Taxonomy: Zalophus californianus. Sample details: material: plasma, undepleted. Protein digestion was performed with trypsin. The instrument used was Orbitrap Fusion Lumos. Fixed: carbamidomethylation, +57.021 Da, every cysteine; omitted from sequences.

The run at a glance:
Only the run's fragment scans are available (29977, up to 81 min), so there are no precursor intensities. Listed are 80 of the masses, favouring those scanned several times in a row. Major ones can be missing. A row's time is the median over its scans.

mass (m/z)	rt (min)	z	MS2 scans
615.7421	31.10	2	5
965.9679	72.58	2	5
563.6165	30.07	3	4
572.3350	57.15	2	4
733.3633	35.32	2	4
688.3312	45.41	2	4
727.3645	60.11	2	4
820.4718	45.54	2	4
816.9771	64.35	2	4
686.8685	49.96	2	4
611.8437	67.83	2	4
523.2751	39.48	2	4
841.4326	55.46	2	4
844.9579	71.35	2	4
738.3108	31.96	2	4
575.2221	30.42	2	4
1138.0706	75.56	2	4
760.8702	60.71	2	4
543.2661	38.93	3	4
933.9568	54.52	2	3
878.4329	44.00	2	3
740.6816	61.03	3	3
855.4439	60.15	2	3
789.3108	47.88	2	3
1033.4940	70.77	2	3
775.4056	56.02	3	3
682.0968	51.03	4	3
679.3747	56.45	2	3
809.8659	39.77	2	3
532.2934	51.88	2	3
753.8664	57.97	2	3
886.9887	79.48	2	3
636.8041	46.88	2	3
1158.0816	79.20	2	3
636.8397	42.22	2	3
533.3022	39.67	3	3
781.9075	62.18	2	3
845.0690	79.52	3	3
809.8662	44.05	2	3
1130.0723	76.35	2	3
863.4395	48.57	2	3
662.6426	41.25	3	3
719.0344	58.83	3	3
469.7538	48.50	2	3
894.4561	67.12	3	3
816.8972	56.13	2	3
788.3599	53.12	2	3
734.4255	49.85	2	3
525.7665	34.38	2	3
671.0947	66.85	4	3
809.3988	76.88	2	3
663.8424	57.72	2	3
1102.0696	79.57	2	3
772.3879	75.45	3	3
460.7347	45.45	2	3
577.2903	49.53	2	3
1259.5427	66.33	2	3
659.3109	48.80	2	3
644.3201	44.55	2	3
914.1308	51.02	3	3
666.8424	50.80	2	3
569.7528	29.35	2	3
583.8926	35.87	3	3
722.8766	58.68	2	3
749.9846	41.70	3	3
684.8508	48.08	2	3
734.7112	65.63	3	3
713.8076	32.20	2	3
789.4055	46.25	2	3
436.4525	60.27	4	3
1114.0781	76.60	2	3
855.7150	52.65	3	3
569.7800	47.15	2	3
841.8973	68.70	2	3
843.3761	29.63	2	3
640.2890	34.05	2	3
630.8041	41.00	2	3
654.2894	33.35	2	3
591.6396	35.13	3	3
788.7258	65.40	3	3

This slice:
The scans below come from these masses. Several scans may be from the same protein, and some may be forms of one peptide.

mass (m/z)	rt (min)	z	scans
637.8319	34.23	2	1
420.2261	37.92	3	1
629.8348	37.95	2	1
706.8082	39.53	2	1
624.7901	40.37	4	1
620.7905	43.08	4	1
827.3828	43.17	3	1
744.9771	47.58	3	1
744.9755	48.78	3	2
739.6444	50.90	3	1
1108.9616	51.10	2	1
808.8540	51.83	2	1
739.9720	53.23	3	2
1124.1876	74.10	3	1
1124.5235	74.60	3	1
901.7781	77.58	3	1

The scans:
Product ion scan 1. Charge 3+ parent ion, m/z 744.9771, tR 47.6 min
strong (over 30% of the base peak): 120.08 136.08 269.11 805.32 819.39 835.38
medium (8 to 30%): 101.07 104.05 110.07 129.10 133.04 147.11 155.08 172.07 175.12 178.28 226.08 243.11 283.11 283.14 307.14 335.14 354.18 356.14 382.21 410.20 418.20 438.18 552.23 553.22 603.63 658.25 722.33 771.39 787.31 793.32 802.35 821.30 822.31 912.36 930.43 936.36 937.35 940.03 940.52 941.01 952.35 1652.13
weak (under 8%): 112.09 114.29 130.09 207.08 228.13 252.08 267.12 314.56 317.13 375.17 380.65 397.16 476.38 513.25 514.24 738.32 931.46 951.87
What each peak is: [(147.11, "y1 +K"), (307.14, "y2 +C"), (438.18, "y3 +M"), (552.23, "y4 +N"), (722.33, "y6 +GL"), (819.39, "y7 +P"), (410.20, "y7++"), (269.11, "b2 +MH"), (356.14, "b3 +S"), (658.25, "b6 +MNG"), (805.32, "b7 +F"), (952.35, "b8 +M[Oxidation]"), (129.10, "y1-H2O"), (130.09, "y1-NH3"), (802.35, "y7-NH3"), (930.43, "y8-NH3"), (787.31, "b7-H2O"), (155.08, "internal-PG"), (172.07, "internal-NG"), (228.13, "internal-LN"), (243.11, "internal-NQ"), (283.14, "internal-QPG"), (335.14, "internal-YGN"), (382.21, "internal-PGLN"), (513.25, "internal-PGLNM"), (101.07, "Q immonium"), (104.05, "M immonium"), (110.07, "H immonium"), (120.08, "F immonium"), (133.04, "C(cam) immonium"), (136.08, "Y immonium")]
Proposed sequence: MHSMNGFM[Oxidation]YGNQPGLNMCK
Match confidence: 0.99
Close rivals: none close
From: Ceruloplasmin (LOC113918504, A0A6J2CG19)

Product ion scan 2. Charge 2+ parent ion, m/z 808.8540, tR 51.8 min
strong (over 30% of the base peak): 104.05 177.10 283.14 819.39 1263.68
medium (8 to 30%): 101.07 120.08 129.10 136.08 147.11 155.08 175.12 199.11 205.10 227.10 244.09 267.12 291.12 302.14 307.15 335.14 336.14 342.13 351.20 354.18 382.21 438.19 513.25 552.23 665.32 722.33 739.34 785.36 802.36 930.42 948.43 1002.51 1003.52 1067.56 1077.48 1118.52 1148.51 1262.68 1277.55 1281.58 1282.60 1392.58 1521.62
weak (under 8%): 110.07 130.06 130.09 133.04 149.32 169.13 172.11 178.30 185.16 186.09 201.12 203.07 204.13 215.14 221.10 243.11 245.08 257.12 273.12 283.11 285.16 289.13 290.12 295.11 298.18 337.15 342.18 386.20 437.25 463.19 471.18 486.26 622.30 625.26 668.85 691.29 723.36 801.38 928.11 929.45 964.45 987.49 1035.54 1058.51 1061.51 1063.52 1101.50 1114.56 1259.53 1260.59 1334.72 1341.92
Relative to scan 1, the neutral mass is about 616.22 Da lighter. Recurring here: scan 1's y1, y2, y3, y4, y6 and y7. Moved by the same mass: scan 1's b8 to 336.14 (b3 here).
What each peak is: [(147.11, "y1 +K"), (307.15, "y2 +C"), (438.19, "y3 +M"), (552.23, "y4 +N"), (665.32, "y5 +L"), (722.33, "y6 +G"), (819.39, "y7 +P"), (1061.51, "y9 +NQ"), (1118.52, "y10 +G"), (1281.58, "y11 +Y"), (205.10, "b2 +GF"), (336.14, "b3 +M"), (129.10, "y1-H2O"), (130.09, "y1-NH3"), (290.12, "y2-NH3"), (802.36, "y7-NH3"), (930.42, "y8-NH3"), (1101.50, "y10-NH3"), (177.10, "a2"), (283.14, "internal-QPG"), (285.16, "internal-GLN"), (335.14, "internal-YGN"), (382.21, "internal-PGLN"), (463.19, "internal-YGNQ"), (513.25, "internal-PGLNM"), (101.07, "Q immonium"), (104.05, "M immonium"), (120.08, "F immonium"), (133.04, "C(cam) immonium"), (136.08, "Y immonium")]
Proposed sequence: GFMYGNQPGLNMCK
Match confidence: 0.99
Close rivals: none close
From: Ceruloplasmin (LOC113918504, A0A6J2CG19)

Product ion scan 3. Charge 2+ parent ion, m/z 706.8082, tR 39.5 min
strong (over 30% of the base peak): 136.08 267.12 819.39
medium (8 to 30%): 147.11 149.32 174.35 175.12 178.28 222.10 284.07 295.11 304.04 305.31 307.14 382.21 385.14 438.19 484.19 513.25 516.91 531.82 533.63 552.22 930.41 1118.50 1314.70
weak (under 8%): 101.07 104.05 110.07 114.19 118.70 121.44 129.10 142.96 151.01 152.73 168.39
Compared with scan 2, the neutral mass is about 204.09 Da lighter. Shared peaks include scan 2's y1, y2, y3, y4, y7 and y10.
What each peak is: [(147.11, "y1 +K"), (307.14, "y2 +C"), (438.19, "y3 +M"), (552.22, "y4 +N"), (819.39, "y7 +PGL"), (1118.50, "y10 +GNQ"), (295.11, "b2 +MY"), (129.10, "y1-H2O"), (930.41, "y8-NH3"), (267.12, "a2"), (382.21, "internal-PGLN"), (513.25, "internal-PGLNM"), (101.07, "Q immonium"), (104.05, "M immonium"), (136.08, "Y immonium")]
Proposed sequence: MYGNQPGLNMCK
Match confidence: 0.99
Close rivals: none close
From: Ceruloplasmin (LOC113918504, A0A6J2CG19)

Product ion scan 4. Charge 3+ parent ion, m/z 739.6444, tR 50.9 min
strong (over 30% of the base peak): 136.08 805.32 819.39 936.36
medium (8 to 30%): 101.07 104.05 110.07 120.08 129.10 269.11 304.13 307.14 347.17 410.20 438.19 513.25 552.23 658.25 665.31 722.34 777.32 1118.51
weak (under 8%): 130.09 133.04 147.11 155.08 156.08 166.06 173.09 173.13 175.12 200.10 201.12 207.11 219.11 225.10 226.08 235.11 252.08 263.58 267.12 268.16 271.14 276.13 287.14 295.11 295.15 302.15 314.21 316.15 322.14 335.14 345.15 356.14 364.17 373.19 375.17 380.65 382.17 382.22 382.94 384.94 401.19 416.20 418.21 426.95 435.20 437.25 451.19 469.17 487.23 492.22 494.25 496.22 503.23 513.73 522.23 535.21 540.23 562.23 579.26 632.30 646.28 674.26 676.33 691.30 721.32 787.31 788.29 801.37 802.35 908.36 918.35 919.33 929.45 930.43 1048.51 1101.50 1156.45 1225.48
Against scan 1, this peptide measures about 16.00 Da lighter. Recurring here: that scan's b7, y1, y2, y3, y4, y6, y7 and y7++. Shifted by that mass: scan 1's b8 to 936.36.
What each peak is: [(147.11, "y1 +K"), (307.14, "y2 +C"), (438.19, "y3 +M"), (552.23, "y4 +N"), (665.31, "y5 +L"), (722.34, "y6 +G"), (819.39, "y7 +P"), (410.20, "y7++"), (1118.51, "y10 +GNQ"), (269.11, "b2 +MH"), (356.14, "b3 +S"), (658.25, "b6 +MNG"), (805.32, "b7 +F"), (936.36, "b8 +M"), (1156.45, "b10 +YG"), (129.10, "y1-H2O"), (130.09, "y1-NH3"), (535.21, "y4-NH3"), (802.35, "y7-NH3"), (930.43, "y8-NH3"), (1101.50, "y10-NH3"), (469.17, "b4-H2O"), (787.31, "b7-H2O"), (788.29, "b7-NH3"), (918.35, "b8-H2O"), (919.33, "b8-NH3"), (777.32, "a7"), (908.36, "a8"), (155.08, "internal-PG"), (225.10, "internal-HS"), (267.12, "internal-MY-CO"), (295.11, "internal-MY"), (335.14, "internal-YGN"), (416.20, "internal-GLNM"), (513.25, "internal-PGLNM"), (101.07, "Q immonium"), (104.05, "M immonium"), (110.07, "H immonium"), (120.08, "F immonium"), (133.04, "C(cam) immonium"), (136.08, "Y immonium")]
Proposed sequence: MHSMNGFMYGNQPGLNMCK
Match confidence: 0.99
Close rivals: none close
From: Ceruloplasmin (LOC113918504, A0A6J2CG19)

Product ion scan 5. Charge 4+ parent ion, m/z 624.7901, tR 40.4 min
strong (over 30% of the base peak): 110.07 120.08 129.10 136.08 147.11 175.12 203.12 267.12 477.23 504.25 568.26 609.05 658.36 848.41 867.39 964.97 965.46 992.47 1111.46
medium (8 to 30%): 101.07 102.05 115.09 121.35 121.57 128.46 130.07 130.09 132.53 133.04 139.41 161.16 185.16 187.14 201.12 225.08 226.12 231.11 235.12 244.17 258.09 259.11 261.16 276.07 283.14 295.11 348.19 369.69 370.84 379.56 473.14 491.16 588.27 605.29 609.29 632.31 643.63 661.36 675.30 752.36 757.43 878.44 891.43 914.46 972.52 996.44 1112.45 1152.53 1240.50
What each peak is: [(147.11, "y1 +K"), (261.16, "y2 +N"), (348.19, "y3 +S"), (477.23, "y4 +E"), (605.29, "y5 +Q"), (752.36, "y6 +F"), (867.39, "y7 +D"), (996.44, "y8 +E"), (1111.46, "y9 +D"), (1240.50, "y10 +E"), (964.97, "y16++"), (643.63, "y16+++"), (295.11, "b2 +M[Oxidation]F"), (129.10, "y1-H2O"), (130.09, "y1-NH3"), (588.27, "y5-NH3"), (231.11, "b2-CH4SO"), (504.25, "b5-CH4SO"), (267.12, "a2"), (101.07, "Q immonium"), (102.05, "E immonium"), (110.07, "H immonium"), (120.08, "F immonium")]
Proposed sequence: M[Oxidation]FTTAPHLVNKEDEDFQESNK
Match confidence: 0.99
Close rivals: none close
From: Ceruloplasmin (LOC113918504, A0A6J2CG19)

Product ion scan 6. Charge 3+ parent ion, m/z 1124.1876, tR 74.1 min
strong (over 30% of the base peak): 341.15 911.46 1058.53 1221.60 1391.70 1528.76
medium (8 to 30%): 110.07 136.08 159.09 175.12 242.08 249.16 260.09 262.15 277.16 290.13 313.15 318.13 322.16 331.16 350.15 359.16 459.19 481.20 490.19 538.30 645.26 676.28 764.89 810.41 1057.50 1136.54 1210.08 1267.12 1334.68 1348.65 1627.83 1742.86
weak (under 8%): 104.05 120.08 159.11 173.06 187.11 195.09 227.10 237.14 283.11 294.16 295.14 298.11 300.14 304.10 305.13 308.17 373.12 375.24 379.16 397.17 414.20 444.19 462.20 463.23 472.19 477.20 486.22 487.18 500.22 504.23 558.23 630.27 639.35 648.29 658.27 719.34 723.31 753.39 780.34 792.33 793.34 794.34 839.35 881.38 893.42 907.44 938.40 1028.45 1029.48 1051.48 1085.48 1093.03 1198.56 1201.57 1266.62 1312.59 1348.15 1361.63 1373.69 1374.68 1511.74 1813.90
What each peak is: [(175.12, "y1 +R"), (262.15, "y2 +S"), (375.24, "y3 +L"), (538.30, "y4 +Y"), (639.35, "y5 +T"), (753.39, "y6 +N"), (810.41, "y7 +G"), (911.46, "y8 +T"), (1058.53, "y9 +F"), (1221.60, "y10 +Y"), (1334.68, "y11 +I"), (1391.70, "y12 +G"), (1528.76, "y13 +H"), (764.89, "y13++"), (1627.83, "y14 +V"), (1742.86, "y15 +D"), (1813.90, "y16 +A"), (1057.50, "y19++ +GNE"), (1093.03, "y20++ +A"), (1136.54, "y21++ +S"), (1210.08, "y22++ +F"), (1266.62, "y23++ +L"), (1348.15, "y24++ +Y"), (173.06, "b2 +GD"), (260.09, "b3 +S"), (359.16, "b4 +V"), (676.28, "b6 +MW"), (839.35, "b7 +Y"), (1373.69, "y12-H2O"), (1374.68, "y12-NH3"), (1511.74, "y13-NH3"), (1201.57, "y22-NH3++"), (242.08, "b3-H2O"), (341.15, "b4-H2O"), (472.19, "b5-H2O"), (658.27, "b6-H2O"), (331.16, "a4"), (648.29, "a6"), (159.11, "internal-SV-CO"), (187.11, "internal-SV"), (195.09, "internal-HG"), (237.14, "internal-VH"), (249.16, "internal-YL-CO"), (277.16, "internal-YL"), (290.13, "internal-MW-CO"), (294.16, "internal-VHG"), (308.17, "internal-HGI"), (318.13, "internal-MW"), (322.16, "internal-WY-CO"), (350.15, "internal-WY"), (379.16, "internal-NTY"), (463.23, "internal-WYL"), (481.20, "internal-MWY"), (504.23, "internal-SVMW"), (104.05, "M immonium"), (110.07, "H immonium"), (120.08, "F immonium"), (136.08, "Y immonium"), (159.09, "W immonium"), (1267.12, "y23++ iso1"), (1348.65, "y24++ iso1")]
Proposed sequence: GDSVMWYLFSAGNEADVHGIYFTGNTYLSR
Match confidence: 0.99
Close rivals: none close
From: Ceruloplasmin (LOC113918504, A0A6J2CG19)

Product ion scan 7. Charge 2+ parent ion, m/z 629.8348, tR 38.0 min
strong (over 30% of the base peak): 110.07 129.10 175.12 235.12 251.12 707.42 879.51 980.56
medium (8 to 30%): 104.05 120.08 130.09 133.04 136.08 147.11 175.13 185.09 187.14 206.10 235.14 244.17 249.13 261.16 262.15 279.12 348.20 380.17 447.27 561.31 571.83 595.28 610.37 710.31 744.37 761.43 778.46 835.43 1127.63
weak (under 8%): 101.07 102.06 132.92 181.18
What each peak is: [(147.11, "y1 +K"), (261.16, "y2 +N"), (610.37, "y5 +HLV"), (707.42, "y6 +P"), (778.46, "y7 +A"), (879.51, "y8 +T"), (980.56, "y9 +T"), (1127.63, "y10 +F"), (279.12, "b2 +MF"), (380.17, "b3 +T"), (129.10, "y1-H2O"), (130.09, "y1-NH3"), (761.43, "y7-NH3"), (251.12, "a2"), (235.12, "internal-PH"), (249.13, "internal-FT"), (348.20, "internal-PHL"), (447.27, "internal-PHLV"), (104.05, "M immonium"), (110.07, "H immonium"), (120.08, "F immonium")]
Proposed sequence: MFTTAPHLVNK
Match confidence: 0.99
Close rivals: none close
From: Ceruloplasmin (LOC113918504, A0A6J2CG19)

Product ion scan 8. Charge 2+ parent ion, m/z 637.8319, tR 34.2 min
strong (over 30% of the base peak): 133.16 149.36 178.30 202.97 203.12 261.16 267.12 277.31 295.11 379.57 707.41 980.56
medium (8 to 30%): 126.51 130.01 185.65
Compared with scan 7, the neutral mass is about 15.99 Da heavier. Recurring here: scan 7's y2, y6 and y9. Shifted by that mass: scan 7's b2 to 295.11.
What each peak is: [(261.16, "y2 +NK"), (707.41, "y6"), (980.56, "y9 +TTA"), (295.11, "b2 +M[Oxidation]F"), (267.12, "a2")]
Proposed sequence: M[Oxidation]FTTAPHLVNK
Match confidence: 0.90
Close rivals: none close
From: Ceruloplasmin (LOC113918504, A0A6J2CG19)

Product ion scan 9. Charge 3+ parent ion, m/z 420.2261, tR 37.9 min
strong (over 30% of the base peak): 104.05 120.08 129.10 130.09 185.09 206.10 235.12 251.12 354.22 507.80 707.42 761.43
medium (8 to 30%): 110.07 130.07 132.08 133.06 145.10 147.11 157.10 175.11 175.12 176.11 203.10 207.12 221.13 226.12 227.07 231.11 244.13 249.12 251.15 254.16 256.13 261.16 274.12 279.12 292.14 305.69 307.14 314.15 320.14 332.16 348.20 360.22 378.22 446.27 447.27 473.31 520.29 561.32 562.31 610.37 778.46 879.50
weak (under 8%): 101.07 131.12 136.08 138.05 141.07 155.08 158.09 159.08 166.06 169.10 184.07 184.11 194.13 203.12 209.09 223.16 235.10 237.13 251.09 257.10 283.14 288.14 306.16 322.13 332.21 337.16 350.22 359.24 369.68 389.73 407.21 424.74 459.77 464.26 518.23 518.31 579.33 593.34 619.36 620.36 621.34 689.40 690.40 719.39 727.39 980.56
Same neutral mass as scan 7, at another charge and at about the same time. Shared peaks include scan 7's b2, y1, y2, y5, y6, y7, y8 and y9.
What each peak is: [(147.11, "y1 +K"), (261.16, "y2 +N"), (360.22, "y3 +V"), (473.31, "y4 +L"), (610.37, "y5 +H"), (305.69, "y5++"), (707.42, "y6 +P"), (354.22, "y6++"), (778.46, "y7 +A"), (389.73, "y7++"), (879.50, "y8 +T"), (980.56, "y9 +T"), (279.12, "b2 +MF"), (129.10, "y1-H2O"), (130.09, "y1-NH3"), (244.13, "y2-NH3"), (593.34, "y5-NH3"), (690.40, "y6-NH3"), (761.43, "y7-NH3"), (251.12, "a2"), (169.10, "internal-AP"), (175.11, "internal-TT-CO"), (185.09, "internal-TT-H2O"), (203.10, "internal-TT"), (207.12, "internal-PH-CO"), (221.13, "internal-FT-CO"), (223.16, "internal-HL-CO"), (231.11, "internal-FT-H2O"), (235.12, "internal-PH"), (249.12, "internal-FT"), (251.15, "internal-HL"), (306.16, "internal-APH"), (348.20, "internal-PHL"), (350.22, "internal-HLV"), (407.21, "internal-TAPH"), (447.27, "internal-PHLV"), (464.26, "internal-HLVN"), (561.32, "internal-PHLVN"), (104.05, "M immonium"), (110.07, "H immonium"), (120.08, "F immonium")]
Proposed sequence: MFTTAPHLVNK
Match confidence: 0.99
Close rivals: none close
From: Ceruloplasmin (LOC113918504, A0A6J2CG19)

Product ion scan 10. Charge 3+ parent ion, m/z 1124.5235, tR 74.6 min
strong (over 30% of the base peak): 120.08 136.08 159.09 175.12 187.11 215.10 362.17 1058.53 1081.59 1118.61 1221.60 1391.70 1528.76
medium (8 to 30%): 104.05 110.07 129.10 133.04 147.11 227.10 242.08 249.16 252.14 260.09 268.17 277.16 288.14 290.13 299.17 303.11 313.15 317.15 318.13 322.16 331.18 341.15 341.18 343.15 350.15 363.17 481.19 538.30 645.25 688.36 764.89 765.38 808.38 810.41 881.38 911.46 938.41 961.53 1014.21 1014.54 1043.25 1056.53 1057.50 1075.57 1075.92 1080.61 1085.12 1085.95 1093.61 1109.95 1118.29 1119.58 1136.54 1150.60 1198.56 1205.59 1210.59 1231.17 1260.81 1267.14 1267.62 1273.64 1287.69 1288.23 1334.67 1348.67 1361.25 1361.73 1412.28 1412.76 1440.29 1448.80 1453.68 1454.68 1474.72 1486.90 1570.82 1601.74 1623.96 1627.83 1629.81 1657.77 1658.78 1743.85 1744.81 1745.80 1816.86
What each peak is: [(175.12, "y1 +R"), (538.30, "y4 +YLS"), (810.41, "y7 +GNT"), (911.46, "y8 +T"), (1058.53, "y9 +F"), (1221.60, "y10 +Y"), (1334.67, "y11 +I"), (1391.70, "y12 +G"), (1528.76, "y13 +H"), (764.89, "y13++"), (1627.83, "y14 +V"), (1057.50, "y19++"), (1136.54, "y21++ +SA"), (260.09, "b3 +GDS"), (242.08, "b3-H2O"), (341.15, "b4-H2O"), (363.17, "internal-FSAG"), (481.19, "internal-MWY"), (104.05, "M immonium"), (110.07, "H immonium"), (120.08, "F immonium"), (136.08, "Y immonium"), (159.09, "W immonium"), (765.38, "y13++ iso1")]
Proposed sequence: GDSVMWYLFSAGNEADVHGIYFTGNTYLSR at M+1
Match confidence: 0.90
Close rivals: none close
From: Ceruloplasmin (LOC113918504, A0A6J2CG19)

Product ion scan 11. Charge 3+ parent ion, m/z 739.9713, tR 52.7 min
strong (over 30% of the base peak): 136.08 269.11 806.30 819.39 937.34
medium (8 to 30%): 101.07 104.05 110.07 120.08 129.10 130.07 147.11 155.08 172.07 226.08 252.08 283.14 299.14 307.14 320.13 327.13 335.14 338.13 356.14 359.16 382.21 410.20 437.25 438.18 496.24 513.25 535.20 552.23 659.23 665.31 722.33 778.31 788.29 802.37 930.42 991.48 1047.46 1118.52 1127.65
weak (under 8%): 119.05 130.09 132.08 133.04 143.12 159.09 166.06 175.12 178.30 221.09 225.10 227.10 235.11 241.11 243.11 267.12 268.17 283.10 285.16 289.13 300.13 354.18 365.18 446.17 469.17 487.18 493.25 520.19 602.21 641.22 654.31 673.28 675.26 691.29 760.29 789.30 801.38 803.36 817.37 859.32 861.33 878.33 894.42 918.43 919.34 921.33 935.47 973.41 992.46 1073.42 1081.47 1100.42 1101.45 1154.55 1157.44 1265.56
Compared with scan 4, the neutral mass is about 0.98 Da heavier. Shared peaks include that scan's y2, y3, y4, y5, y6, y7, y7++ and y10. Moved by the same mass: scan 4's b6 to 659.23, b7 to 806.30, b8 to 937.34, b10 to 1157.44.
What each peak is: [(147.11, "y1 +K"), (307.14, "y2 +C"), (438.18, "y3 +M"), (552.23, "y4 +N"), (665.31, "y5 +L"), (722.33, "y6 +G"), (819.39, "y7 +P"), (410.20, "y7++"), (1118.52, "y10 +GNQ"), (269.11, "b2 +MH"), (356.14, "b3 +S"), (487.18, "b4 +M"), (602.21, "b5 +N[Deamidated]"), (659.23, "b6 +G"), (806.30, "b7 +F"), (937.34, "b8 +M"), (469.17, "b8++"), (1100.42, "b9 +Y"), (1157.44, "b10 +G"), (129.10, "y1-H2O"), (130.09, "y1-NH3"), (289.13, "y2-H2O"), (535.20, "y4-NH3"), (802.37, "y7-NH3"), (930.42, "y8-NH3"), (338.13, "b3-H2O"), (641.22, "b6-H2O"), (788.29, "b7-H2O"), (919.34, "b8-H2O"), (241.11, "a2"), (778.31, "a7"), (155.08, "internal-PG"), (172.07, "internal-GN"), (221.09, "internal-YG"), (225.10, "internal-HS"), (243.11, "internal-NQ"), (268.17, "internal-PGL"), (283.14, "internal-QPG"), (285.16, "internal-GLN"), (300.13, "internal-GNQ"), (320.13, "internal-N[Deamidated]GF"), (335.14, "internal-YGN"), (382.21, "internal-PGLN"), (513.25, "internal-PGLNM"), (673.28, "internal-PGLNMC"), (101.07, "Q immonium"), (104.05, "M immonium"), (110.07, "H immonium"), (120.08, "F immonium"), (133.04, "C(cam) immonium"), (136.08, "Y immonium")]
Proposed sequence: MHSMN[Deamidated]GFMYGNQPGLNMCK
Match confidence: 0.99
Close rivals: none close
From: Ceruloplasmin (LOC113918504, A0A6J2CG19)

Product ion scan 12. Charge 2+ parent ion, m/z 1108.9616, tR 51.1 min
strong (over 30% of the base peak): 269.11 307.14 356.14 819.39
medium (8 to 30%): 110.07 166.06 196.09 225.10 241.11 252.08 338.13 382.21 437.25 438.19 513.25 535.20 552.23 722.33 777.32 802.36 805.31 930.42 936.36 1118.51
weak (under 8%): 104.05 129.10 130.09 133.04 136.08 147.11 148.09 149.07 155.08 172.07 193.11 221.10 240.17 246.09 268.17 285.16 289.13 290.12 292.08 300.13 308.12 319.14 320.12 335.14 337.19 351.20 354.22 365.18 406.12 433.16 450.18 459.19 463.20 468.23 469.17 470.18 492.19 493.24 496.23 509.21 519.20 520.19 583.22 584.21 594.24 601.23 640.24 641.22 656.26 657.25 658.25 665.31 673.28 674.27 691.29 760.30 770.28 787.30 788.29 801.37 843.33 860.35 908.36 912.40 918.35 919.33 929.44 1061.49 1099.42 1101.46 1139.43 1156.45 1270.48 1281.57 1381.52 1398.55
The same neutral mass as scan 4, at another charge and at about the same time. The peaks in common include scan 4's y1, y2, y3, y4, y5, y6, y7 and y10.
What each peak is: [(147.11, "y1 +K"), (307.14, "y2 +C"), (438.19, "y3 +M"), (552.23, "y4 +N"), (665.31, "y5 +L"), (722.33, "y6 +G"), (819.39, "y7 +P"), (1061.49, "y9 +NQ"), (1118.51, "y10 +G"), (1281.57, "y11 +Y"), (269.11, "b2 +MH"), (356.14, "b3 +S"), (601.23, "b5 +MN"), (658.25, "b6 +G"), (805.31, "b7 +F"), (936.36, "b8 +M"), (1099.42, "b9 +Y"), (1156.45, "b10 +G"), (1270.48, "b11 +N"), (1398.55, "b12 +Q"), (129.10, "y1-H2O"), (130.09, "y1-NH3"), (289.13, "y2-H2O"), (290.12, "y2-NH3"), (535.20, "y4-NH3"), (802.36, "y7-NH3"), (930.42, "y8-NH3"), (338.13, "b3-H2O"), (469.17, "b4-H2O"), (583.22, "b5-H2O"), (640.24, "b6-H2O"), (641.22, "b6-NH3"), (787.30, "b7-H2O"), (788.29, "b7-NH3"), (918.35, "b8-H2O"), (919.33, "b8-NH3"), (1381.52, "b12-NH3"), (241.11, "a2"), (777.32, "a7"), (908.36, "a8"), (155.08, "internal-PG"), (172.07, "internal-NG"), (225.10, "internal-HS"), (246.09, "internal-MN"), (268.17, "internal-PGL"), (285.16, "internal-GLN"), (292.08, "internal-MC"), (300.13, "internal-GNQ"), (319.14, "internal-NGF"), (335.14, "internal-YGN"), (382.21, "internal-PGLN"), (406.12, "internal-NMC"), (450.18, "internal-MNGF"), (463.20, "internal-YGNQ"), (470.18, "internal-HSMN"), (513.25, "internal-PGLNM"), (673.28, "internal-PGLNMC"), (104.05, "M immonium"), (110.07, "H immonium"), (133.04, "C(cam) immonium"), (136.08, "Y immonium")]
Proposed sequence: MHSMNGFMYGNQPGLNMCK
Match confidence: 0.99
Close rivals: none close
From: Ceruloplasmin (LOC113918504, A0A6J2CG19)

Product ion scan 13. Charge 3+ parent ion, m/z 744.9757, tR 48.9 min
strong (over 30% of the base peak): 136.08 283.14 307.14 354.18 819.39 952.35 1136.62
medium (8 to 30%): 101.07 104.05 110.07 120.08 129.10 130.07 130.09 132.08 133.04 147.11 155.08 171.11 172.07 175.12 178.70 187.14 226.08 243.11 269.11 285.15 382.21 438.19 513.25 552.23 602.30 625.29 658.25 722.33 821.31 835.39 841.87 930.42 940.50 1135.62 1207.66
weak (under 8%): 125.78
Same precursor as scan 1. A modification may sit on another residue here, which would move the fragments between the two sites. Recurring here: that scan's b2, b8, y1, y2, y3, y4, y6 and y7.
What each peak is: [(147.11, "y1 +K"), (307.14, "y2 +C"), (438.19, "y3 +M"), (552.23, "y4 +N"), (722.33, "y6 +GL"), (819.39, "y7 +P"), (269.11, "b2 +MH"), (821.31, "b7"), (952.35, "b8 +M"), (129.10, "y1-H2O"), (130.09, "y1-NH3"), (930.42, "y8-NH3"), (155.08, "internal-PG"), (171.11, "internal-GL"), (172.07, "internal-NG"), (243.11, "internal-NQ"), (283.14, "internal-QPG"), (382.21, "internal-PGLN"), (513.25, "internal-PGLNM"), (101.07, "Q immonium"), (104.05, "M immonium"), (110.07, "H immonium"), (120.08, "F immonium"), (133.04, "C(cam) immonium"), (136.08, "Y immonium")]
Proposed sequence: MHSM[Oxidation]NGFMYGNQPGLNMCK
Match confidence: 0.60
Close rivals: MHSMNGFM[Oxidation]YGNQPGLNMCK, probability 0.40
The site of the modification is ambiguous.
From: Ceruloplasmin (LOC113918504, A0A6J2CG19)

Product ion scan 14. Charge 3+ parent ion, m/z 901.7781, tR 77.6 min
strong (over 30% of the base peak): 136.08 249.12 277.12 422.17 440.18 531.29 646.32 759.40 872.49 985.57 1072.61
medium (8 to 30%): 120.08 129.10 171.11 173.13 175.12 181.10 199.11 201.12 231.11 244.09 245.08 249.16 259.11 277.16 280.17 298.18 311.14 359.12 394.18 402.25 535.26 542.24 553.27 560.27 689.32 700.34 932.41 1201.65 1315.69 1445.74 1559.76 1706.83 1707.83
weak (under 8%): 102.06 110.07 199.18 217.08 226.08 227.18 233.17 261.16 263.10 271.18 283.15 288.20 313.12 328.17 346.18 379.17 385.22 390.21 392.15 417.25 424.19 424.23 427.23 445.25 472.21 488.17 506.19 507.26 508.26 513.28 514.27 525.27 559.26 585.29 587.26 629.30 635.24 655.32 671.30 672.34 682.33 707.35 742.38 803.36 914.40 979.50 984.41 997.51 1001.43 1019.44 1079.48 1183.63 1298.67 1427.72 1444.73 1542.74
What each peak is: [(175.12, "y1 +R"), (288.20, "y2 +I"), (402.25, "y3 +N"), (531.29, "y4 +E"), (646.32, "y5 +D"), (759.40, "y6 +L"), (872.49, "y7 +L"), (985.57, "y8 +L"), (1072.61, "y9 +S"), (1201.65, "y10 +E"), (1315.69, "y11 +N"), (1444.73, "y12 +E"), (1559.76, "y13 +D"), (1706.83, "y14 +F"), (277.12, "b2 +EF"), (440.18, "b3 +Y"), (553.27, "b4 +L"), (700.34, "b5 +F"), (997.51, "b8 +PTV"), (271.18, "y2-NH3"), (385.22, "y3-NH3"), (513.28, "y4-H2O"), (514.27, "y4-NH3"), (629.30, "y5-NH3"), (742.38, "y6-NH3"), (1183.63, "y10-H2O"), (1298.67, "y11-NH3"), (1427.72, "y12-NH3"), (1542.74, "y13-NH3"), (259.11, "b2-H2O"), (422.17, "b3-H2O"), (535.26, "b4-H2O"), (682.33, "b5-H2O"), (979.50, "b8-H2O"), (102.06, "a1"), (249.12, "a2"), (525.27, "a4"), (672.34, "a5"), (171.11, "internal-PT-CO"), (173.13, "internal-TV-CO"), (181.10, "internal-PT-H2O"), (199.11, "internal-PT"), (199.18, "internal-LL-CO"), (201.12, "internal-TV"), (217.08, "internal-ES"), (226.08, "internal-EN-H2O"), (227.18, "internal-LL"), (233.17, "internal-LF-CO"), (244.09, "internal-EN"), (245.08, "internal-DE"), (249.16, "internal-YL-CO"), (261.16, "internal-LF"), (263.10, "internal-FD"), (277.16, "internal-YL"), (280.17, "internal-PTV-H2O"), (283.15, "internal-FY-CO"), (298.18, "internal-PTV"), (311.14, "internal-FY"), (328.17, "internal-FPT-H2O"), (346.18, "internal-FPT"), (359.12, "internal-DEN"), (392.15, "internal-FDE"), (445.25, "internal-FPTV"), (472.21, "internal-LDEN"), (506.19, "internal-FDEN"), (560.27, "internal-PTVFD"), (689.32, "internal-PTVFDE"), (120.08, "F immonium"), (136.08, "Y immonium"), (1445.74, "y12 iso1"), (1707.83, "y14 iso1")]
Proposed sequence: EFYLFPTVFDENESLLLDENIR
Match confidence: 0.99
Close rivals: none close
From: Ceruloplasmin (LOC113918504, A0A6J2CG19)

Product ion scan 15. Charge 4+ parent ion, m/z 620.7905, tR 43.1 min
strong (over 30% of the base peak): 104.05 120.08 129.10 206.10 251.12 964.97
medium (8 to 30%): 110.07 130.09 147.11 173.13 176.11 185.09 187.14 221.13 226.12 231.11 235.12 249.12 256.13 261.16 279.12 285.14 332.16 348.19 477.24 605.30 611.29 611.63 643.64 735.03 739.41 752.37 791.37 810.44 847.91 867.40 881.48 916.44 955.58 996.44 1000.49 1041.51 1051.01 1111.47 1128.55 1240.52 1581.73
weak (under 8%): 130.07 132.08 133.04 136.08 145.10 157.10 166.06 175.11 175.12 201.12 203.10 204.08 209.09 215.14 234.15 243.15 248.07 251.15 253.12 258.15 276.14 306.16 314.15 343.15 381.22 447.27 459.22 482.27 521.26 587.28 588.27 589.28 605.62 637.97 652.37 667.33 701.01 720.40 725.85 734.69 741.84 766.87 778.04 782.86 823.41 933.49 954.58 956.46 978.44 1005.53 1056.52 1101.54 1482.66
Compared with scan 5, the neutral mass is about 16.00 Da lighter. Shared peaks include scan 5's y5, y6, y7, y8, y9, y10, y16++ and y16+++. Shifted by that mass: that scan's b2 to 279.12.
What each peak is: [(147.11, "y1 +K"), (261.16, "y2 +N"), (348.19, "y3 +S"), (477.24, "y4 +E"), (605.30, "y5 +Q"), (752.37, "y6 +F"), (867.40, "y7 +D"), (996.44, "y8 +E"), (1111.47, "y9 +D"), (1240.52, "y10 +E"), (1482.66, "y12 +NK"), (1581.73, "y13 +V"), (791.37, "y13++"), (847.91, "y14++ +L"), (916.44, "y15++ +H"), (611.29, "y15+++"), (964.97, "y16++ +P"), (643.64, "y16+++"), (1000.49, "y17++ +A"), (667.33, "y17+++"), (1051.01, "y18++ +T"), (701.01, "y18+++"), (1101.54, "y19++ +T"), (734.69, "y19+++"), (279.12, "b2 +MF"), (129.10, "y1-H2O"), (130.09, "y1-NH3"), (243.15, "y2-H2O"), (459.22, "y4-H2O"), (588.27, "y5-NH3"), (978.44, "y8-H2O"), (251.12, "a2"), (185.09, "internal-TT-H2O"), (203.10, "internal-TT"), (221.13, "internal-FT-CO"), (231.11, "internal-FT-H2O"), (235.12, "internal-PH"), (249.12, "internal-FT"), (276.14, "internal-FQ"), (104.05, "M immonium"), (110.07, "H immonium"), (120.08, "F immonium"), (611.63, "y15+++ iso1"), (735.03, "y19+++ iso1")]
Proposed sequence: MFTTAPHLVNKEDEDFQESNK
Match confidence: 0.99
Close rivals: none close
From: Ceruloplasmin (LOC113918504, A0A6J2CG19)

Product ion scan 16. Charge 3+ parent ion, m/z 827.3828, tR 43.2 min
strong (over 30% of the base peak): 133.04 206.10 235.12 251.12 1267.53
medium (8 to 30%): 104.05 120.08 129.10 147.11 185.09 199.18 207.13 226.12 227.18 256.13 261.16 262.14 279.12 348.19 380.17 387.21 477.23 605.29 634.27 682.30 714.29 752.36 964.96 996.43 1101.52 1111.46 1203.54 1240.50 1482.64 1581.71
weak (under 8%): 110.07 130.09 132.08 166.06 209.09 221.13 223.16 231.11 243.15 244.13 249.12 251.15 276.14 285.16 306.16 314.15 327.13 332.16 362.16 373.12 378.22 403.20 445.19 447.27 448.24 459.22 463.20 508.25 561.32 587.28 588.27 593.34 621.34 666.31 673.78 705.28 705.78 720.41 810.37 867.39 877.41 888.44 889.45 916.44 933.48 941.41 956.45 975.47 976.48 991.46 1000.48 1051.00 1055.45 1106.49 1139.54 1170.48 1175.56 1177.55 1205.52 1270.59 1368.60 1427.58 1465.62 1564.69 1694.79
Same neutral mass as scan 15, at another charge and at about the same time. Shared peaks include that scan's y10, y12, y13, y15++, y16++, y17++, y18++ and y19++.
What each peak is: [(147.11, "y1 +K"), (261.16, "y2 +N"), (477.23, "y4 +ES"), (605.29, "y5 +Q"), (752.36, "y6 +F"), (867.39, "y7 +D"), (996.43, "y8 +E"), (1111.46, "y9 +D"), (1240.50, "y10 +E"), (1368.60, "y11 +K"), (1482.64, "y12 +N"), (1581.71, "y13 +V"), (1694.79, "y14 +L"), (916.44, "y15++ +H"), (964.96, "y16++ +P"), (1000.48, "y17++ +A"), (1051.00, "y18++ +T"), (1101.52, "y19++ +T"), (279.12, "b2 +MF"), (380.17, "b3 +T"), (129.10, "y1-H2O"), (130.09, "y1-NH3"), (243.15, "y2-H2O"), (244.13, "y2-NH3"), (459.22, "y4-H2O"), (587.28, "y5-H2O"), (588.27, "y5-NH3"), (1465.62, "y12-NH3"), (1564.69, "y13-NH3"), (956.45, "y16-NH3++"), (362.16, "b3-H2O"), (463.20, "b4-H2O"), (251.12, "a2"), (207.13, "internal-PH-CO"), (221.13, "internal-FT-CO"), (223.16, "internal-HL-CO"), (231.11, "internal-FT-H2O"), (235.12, "internal-PH"), (249.12, "internal-FT"), (251.15, "internal-HL"), (276.14, "internal-FQ"), (306.16, "internal-APH"), (447.27, "internal-PHLV"), (561.32, "internal-PHLVN"), (104.05, "M immonium"), (110.07, "H immonium"), (120.08, "F immonium")]
Proposed sequence: MFTTAPHLVNKEDEDFQESNK
Match confidence: 0.99
Close rivals: none close
From: Ceruloplasmin (LOC113918504, A0A6J2CG19)
Another precursor seems to contribute: LLCPDNMQSM[Oxidation]SVDK, charge 2, m/z 827.37; its peaks: b2 227.18, y2 262.14, b3 387.21, y4 448.24, y7 810.37, y8 941.41, y9 1055.45, y10 1170.48, y11 1267.53

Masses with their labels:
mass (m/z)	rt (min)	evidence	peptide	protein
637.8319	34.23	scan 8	M[Oxidation]FTTAPHLVNK	Ceruloplasmin (A0A6J2CG19)
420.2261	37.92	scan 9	MFTTAPHLVNK	Ceruloplasmin (A0A6J2CG19)
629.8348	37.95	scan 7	MFTTAPHLVNK	Ceruloplasmin (A0A6J2CG19)
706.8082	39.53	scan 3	MYGNQPGLNMCK	Ceruloplasmin (A0A6J2CG19)
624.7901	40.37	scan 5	M[Oxidation]FTTAPHLVNKEDEDFQESNK	Ceruloplasmin (A0A6J2CG19)
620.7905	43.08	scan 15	MFTTAPHLVNKEDEDFQESNK	Ceruloplasmin (A0A6J2CG19)
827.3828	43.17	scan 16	MFTTAPHLVNKEDEDFQESNK	Ceruloplasmin (A0A6J2CG19)
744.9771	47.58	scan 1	MHSMNGFM[Oxidation]YGNQPGLNMCK	Ceruloplasmin (A0A6J2CG19)
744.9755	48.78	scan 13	MHSM[Oxidation]NGFMYGNQPGLNMCK (site uncertain)	Ceruloplasmin (A0A6J2CG19)
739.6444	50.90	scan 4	MHSMNGFMYGNQPGLNMCK	Ceruloplasmin (A0A6J2CG19)
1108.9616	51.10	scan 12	MHSMNGFMYGNQPGLNMCK	Ceruloplasmin (A0A6J2CG19)
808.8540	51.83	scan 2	GFMYGNQPGLNMCK	Ceruloplasmin (A0A6J2CG19)
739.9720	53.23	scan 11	MHSMN[Deamidated]GFMYGNQPGLNMCK	Ceruloplasmin (A0A6J2CG19)
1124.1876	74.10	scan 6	GDSVMWYLFSAGNEADVHGIYFTGNTYLSR	Ceruloplasmin (A0A6J2CG19)
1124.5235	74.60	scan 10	GDSVMWYLFSAGNEADVHGIYFTGNTYLSR at M+1	Ceruloplasmin (A0A6J2CG19)
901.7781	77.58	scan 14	EFYLFPTVFDENESLLLDENIR	Ceruloplasmin (A0A6J2CG19)

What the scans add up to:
- Scans 1, 2, 3, 4, 5, 6, 7, 8, 9, 10, 11, 12, 13, 14, 15 and 16: 7 peptides of Ceruloplasmin (LOC113918504, A0A6J2CG19). These scans cover residues 577-668 of its 1065 residues.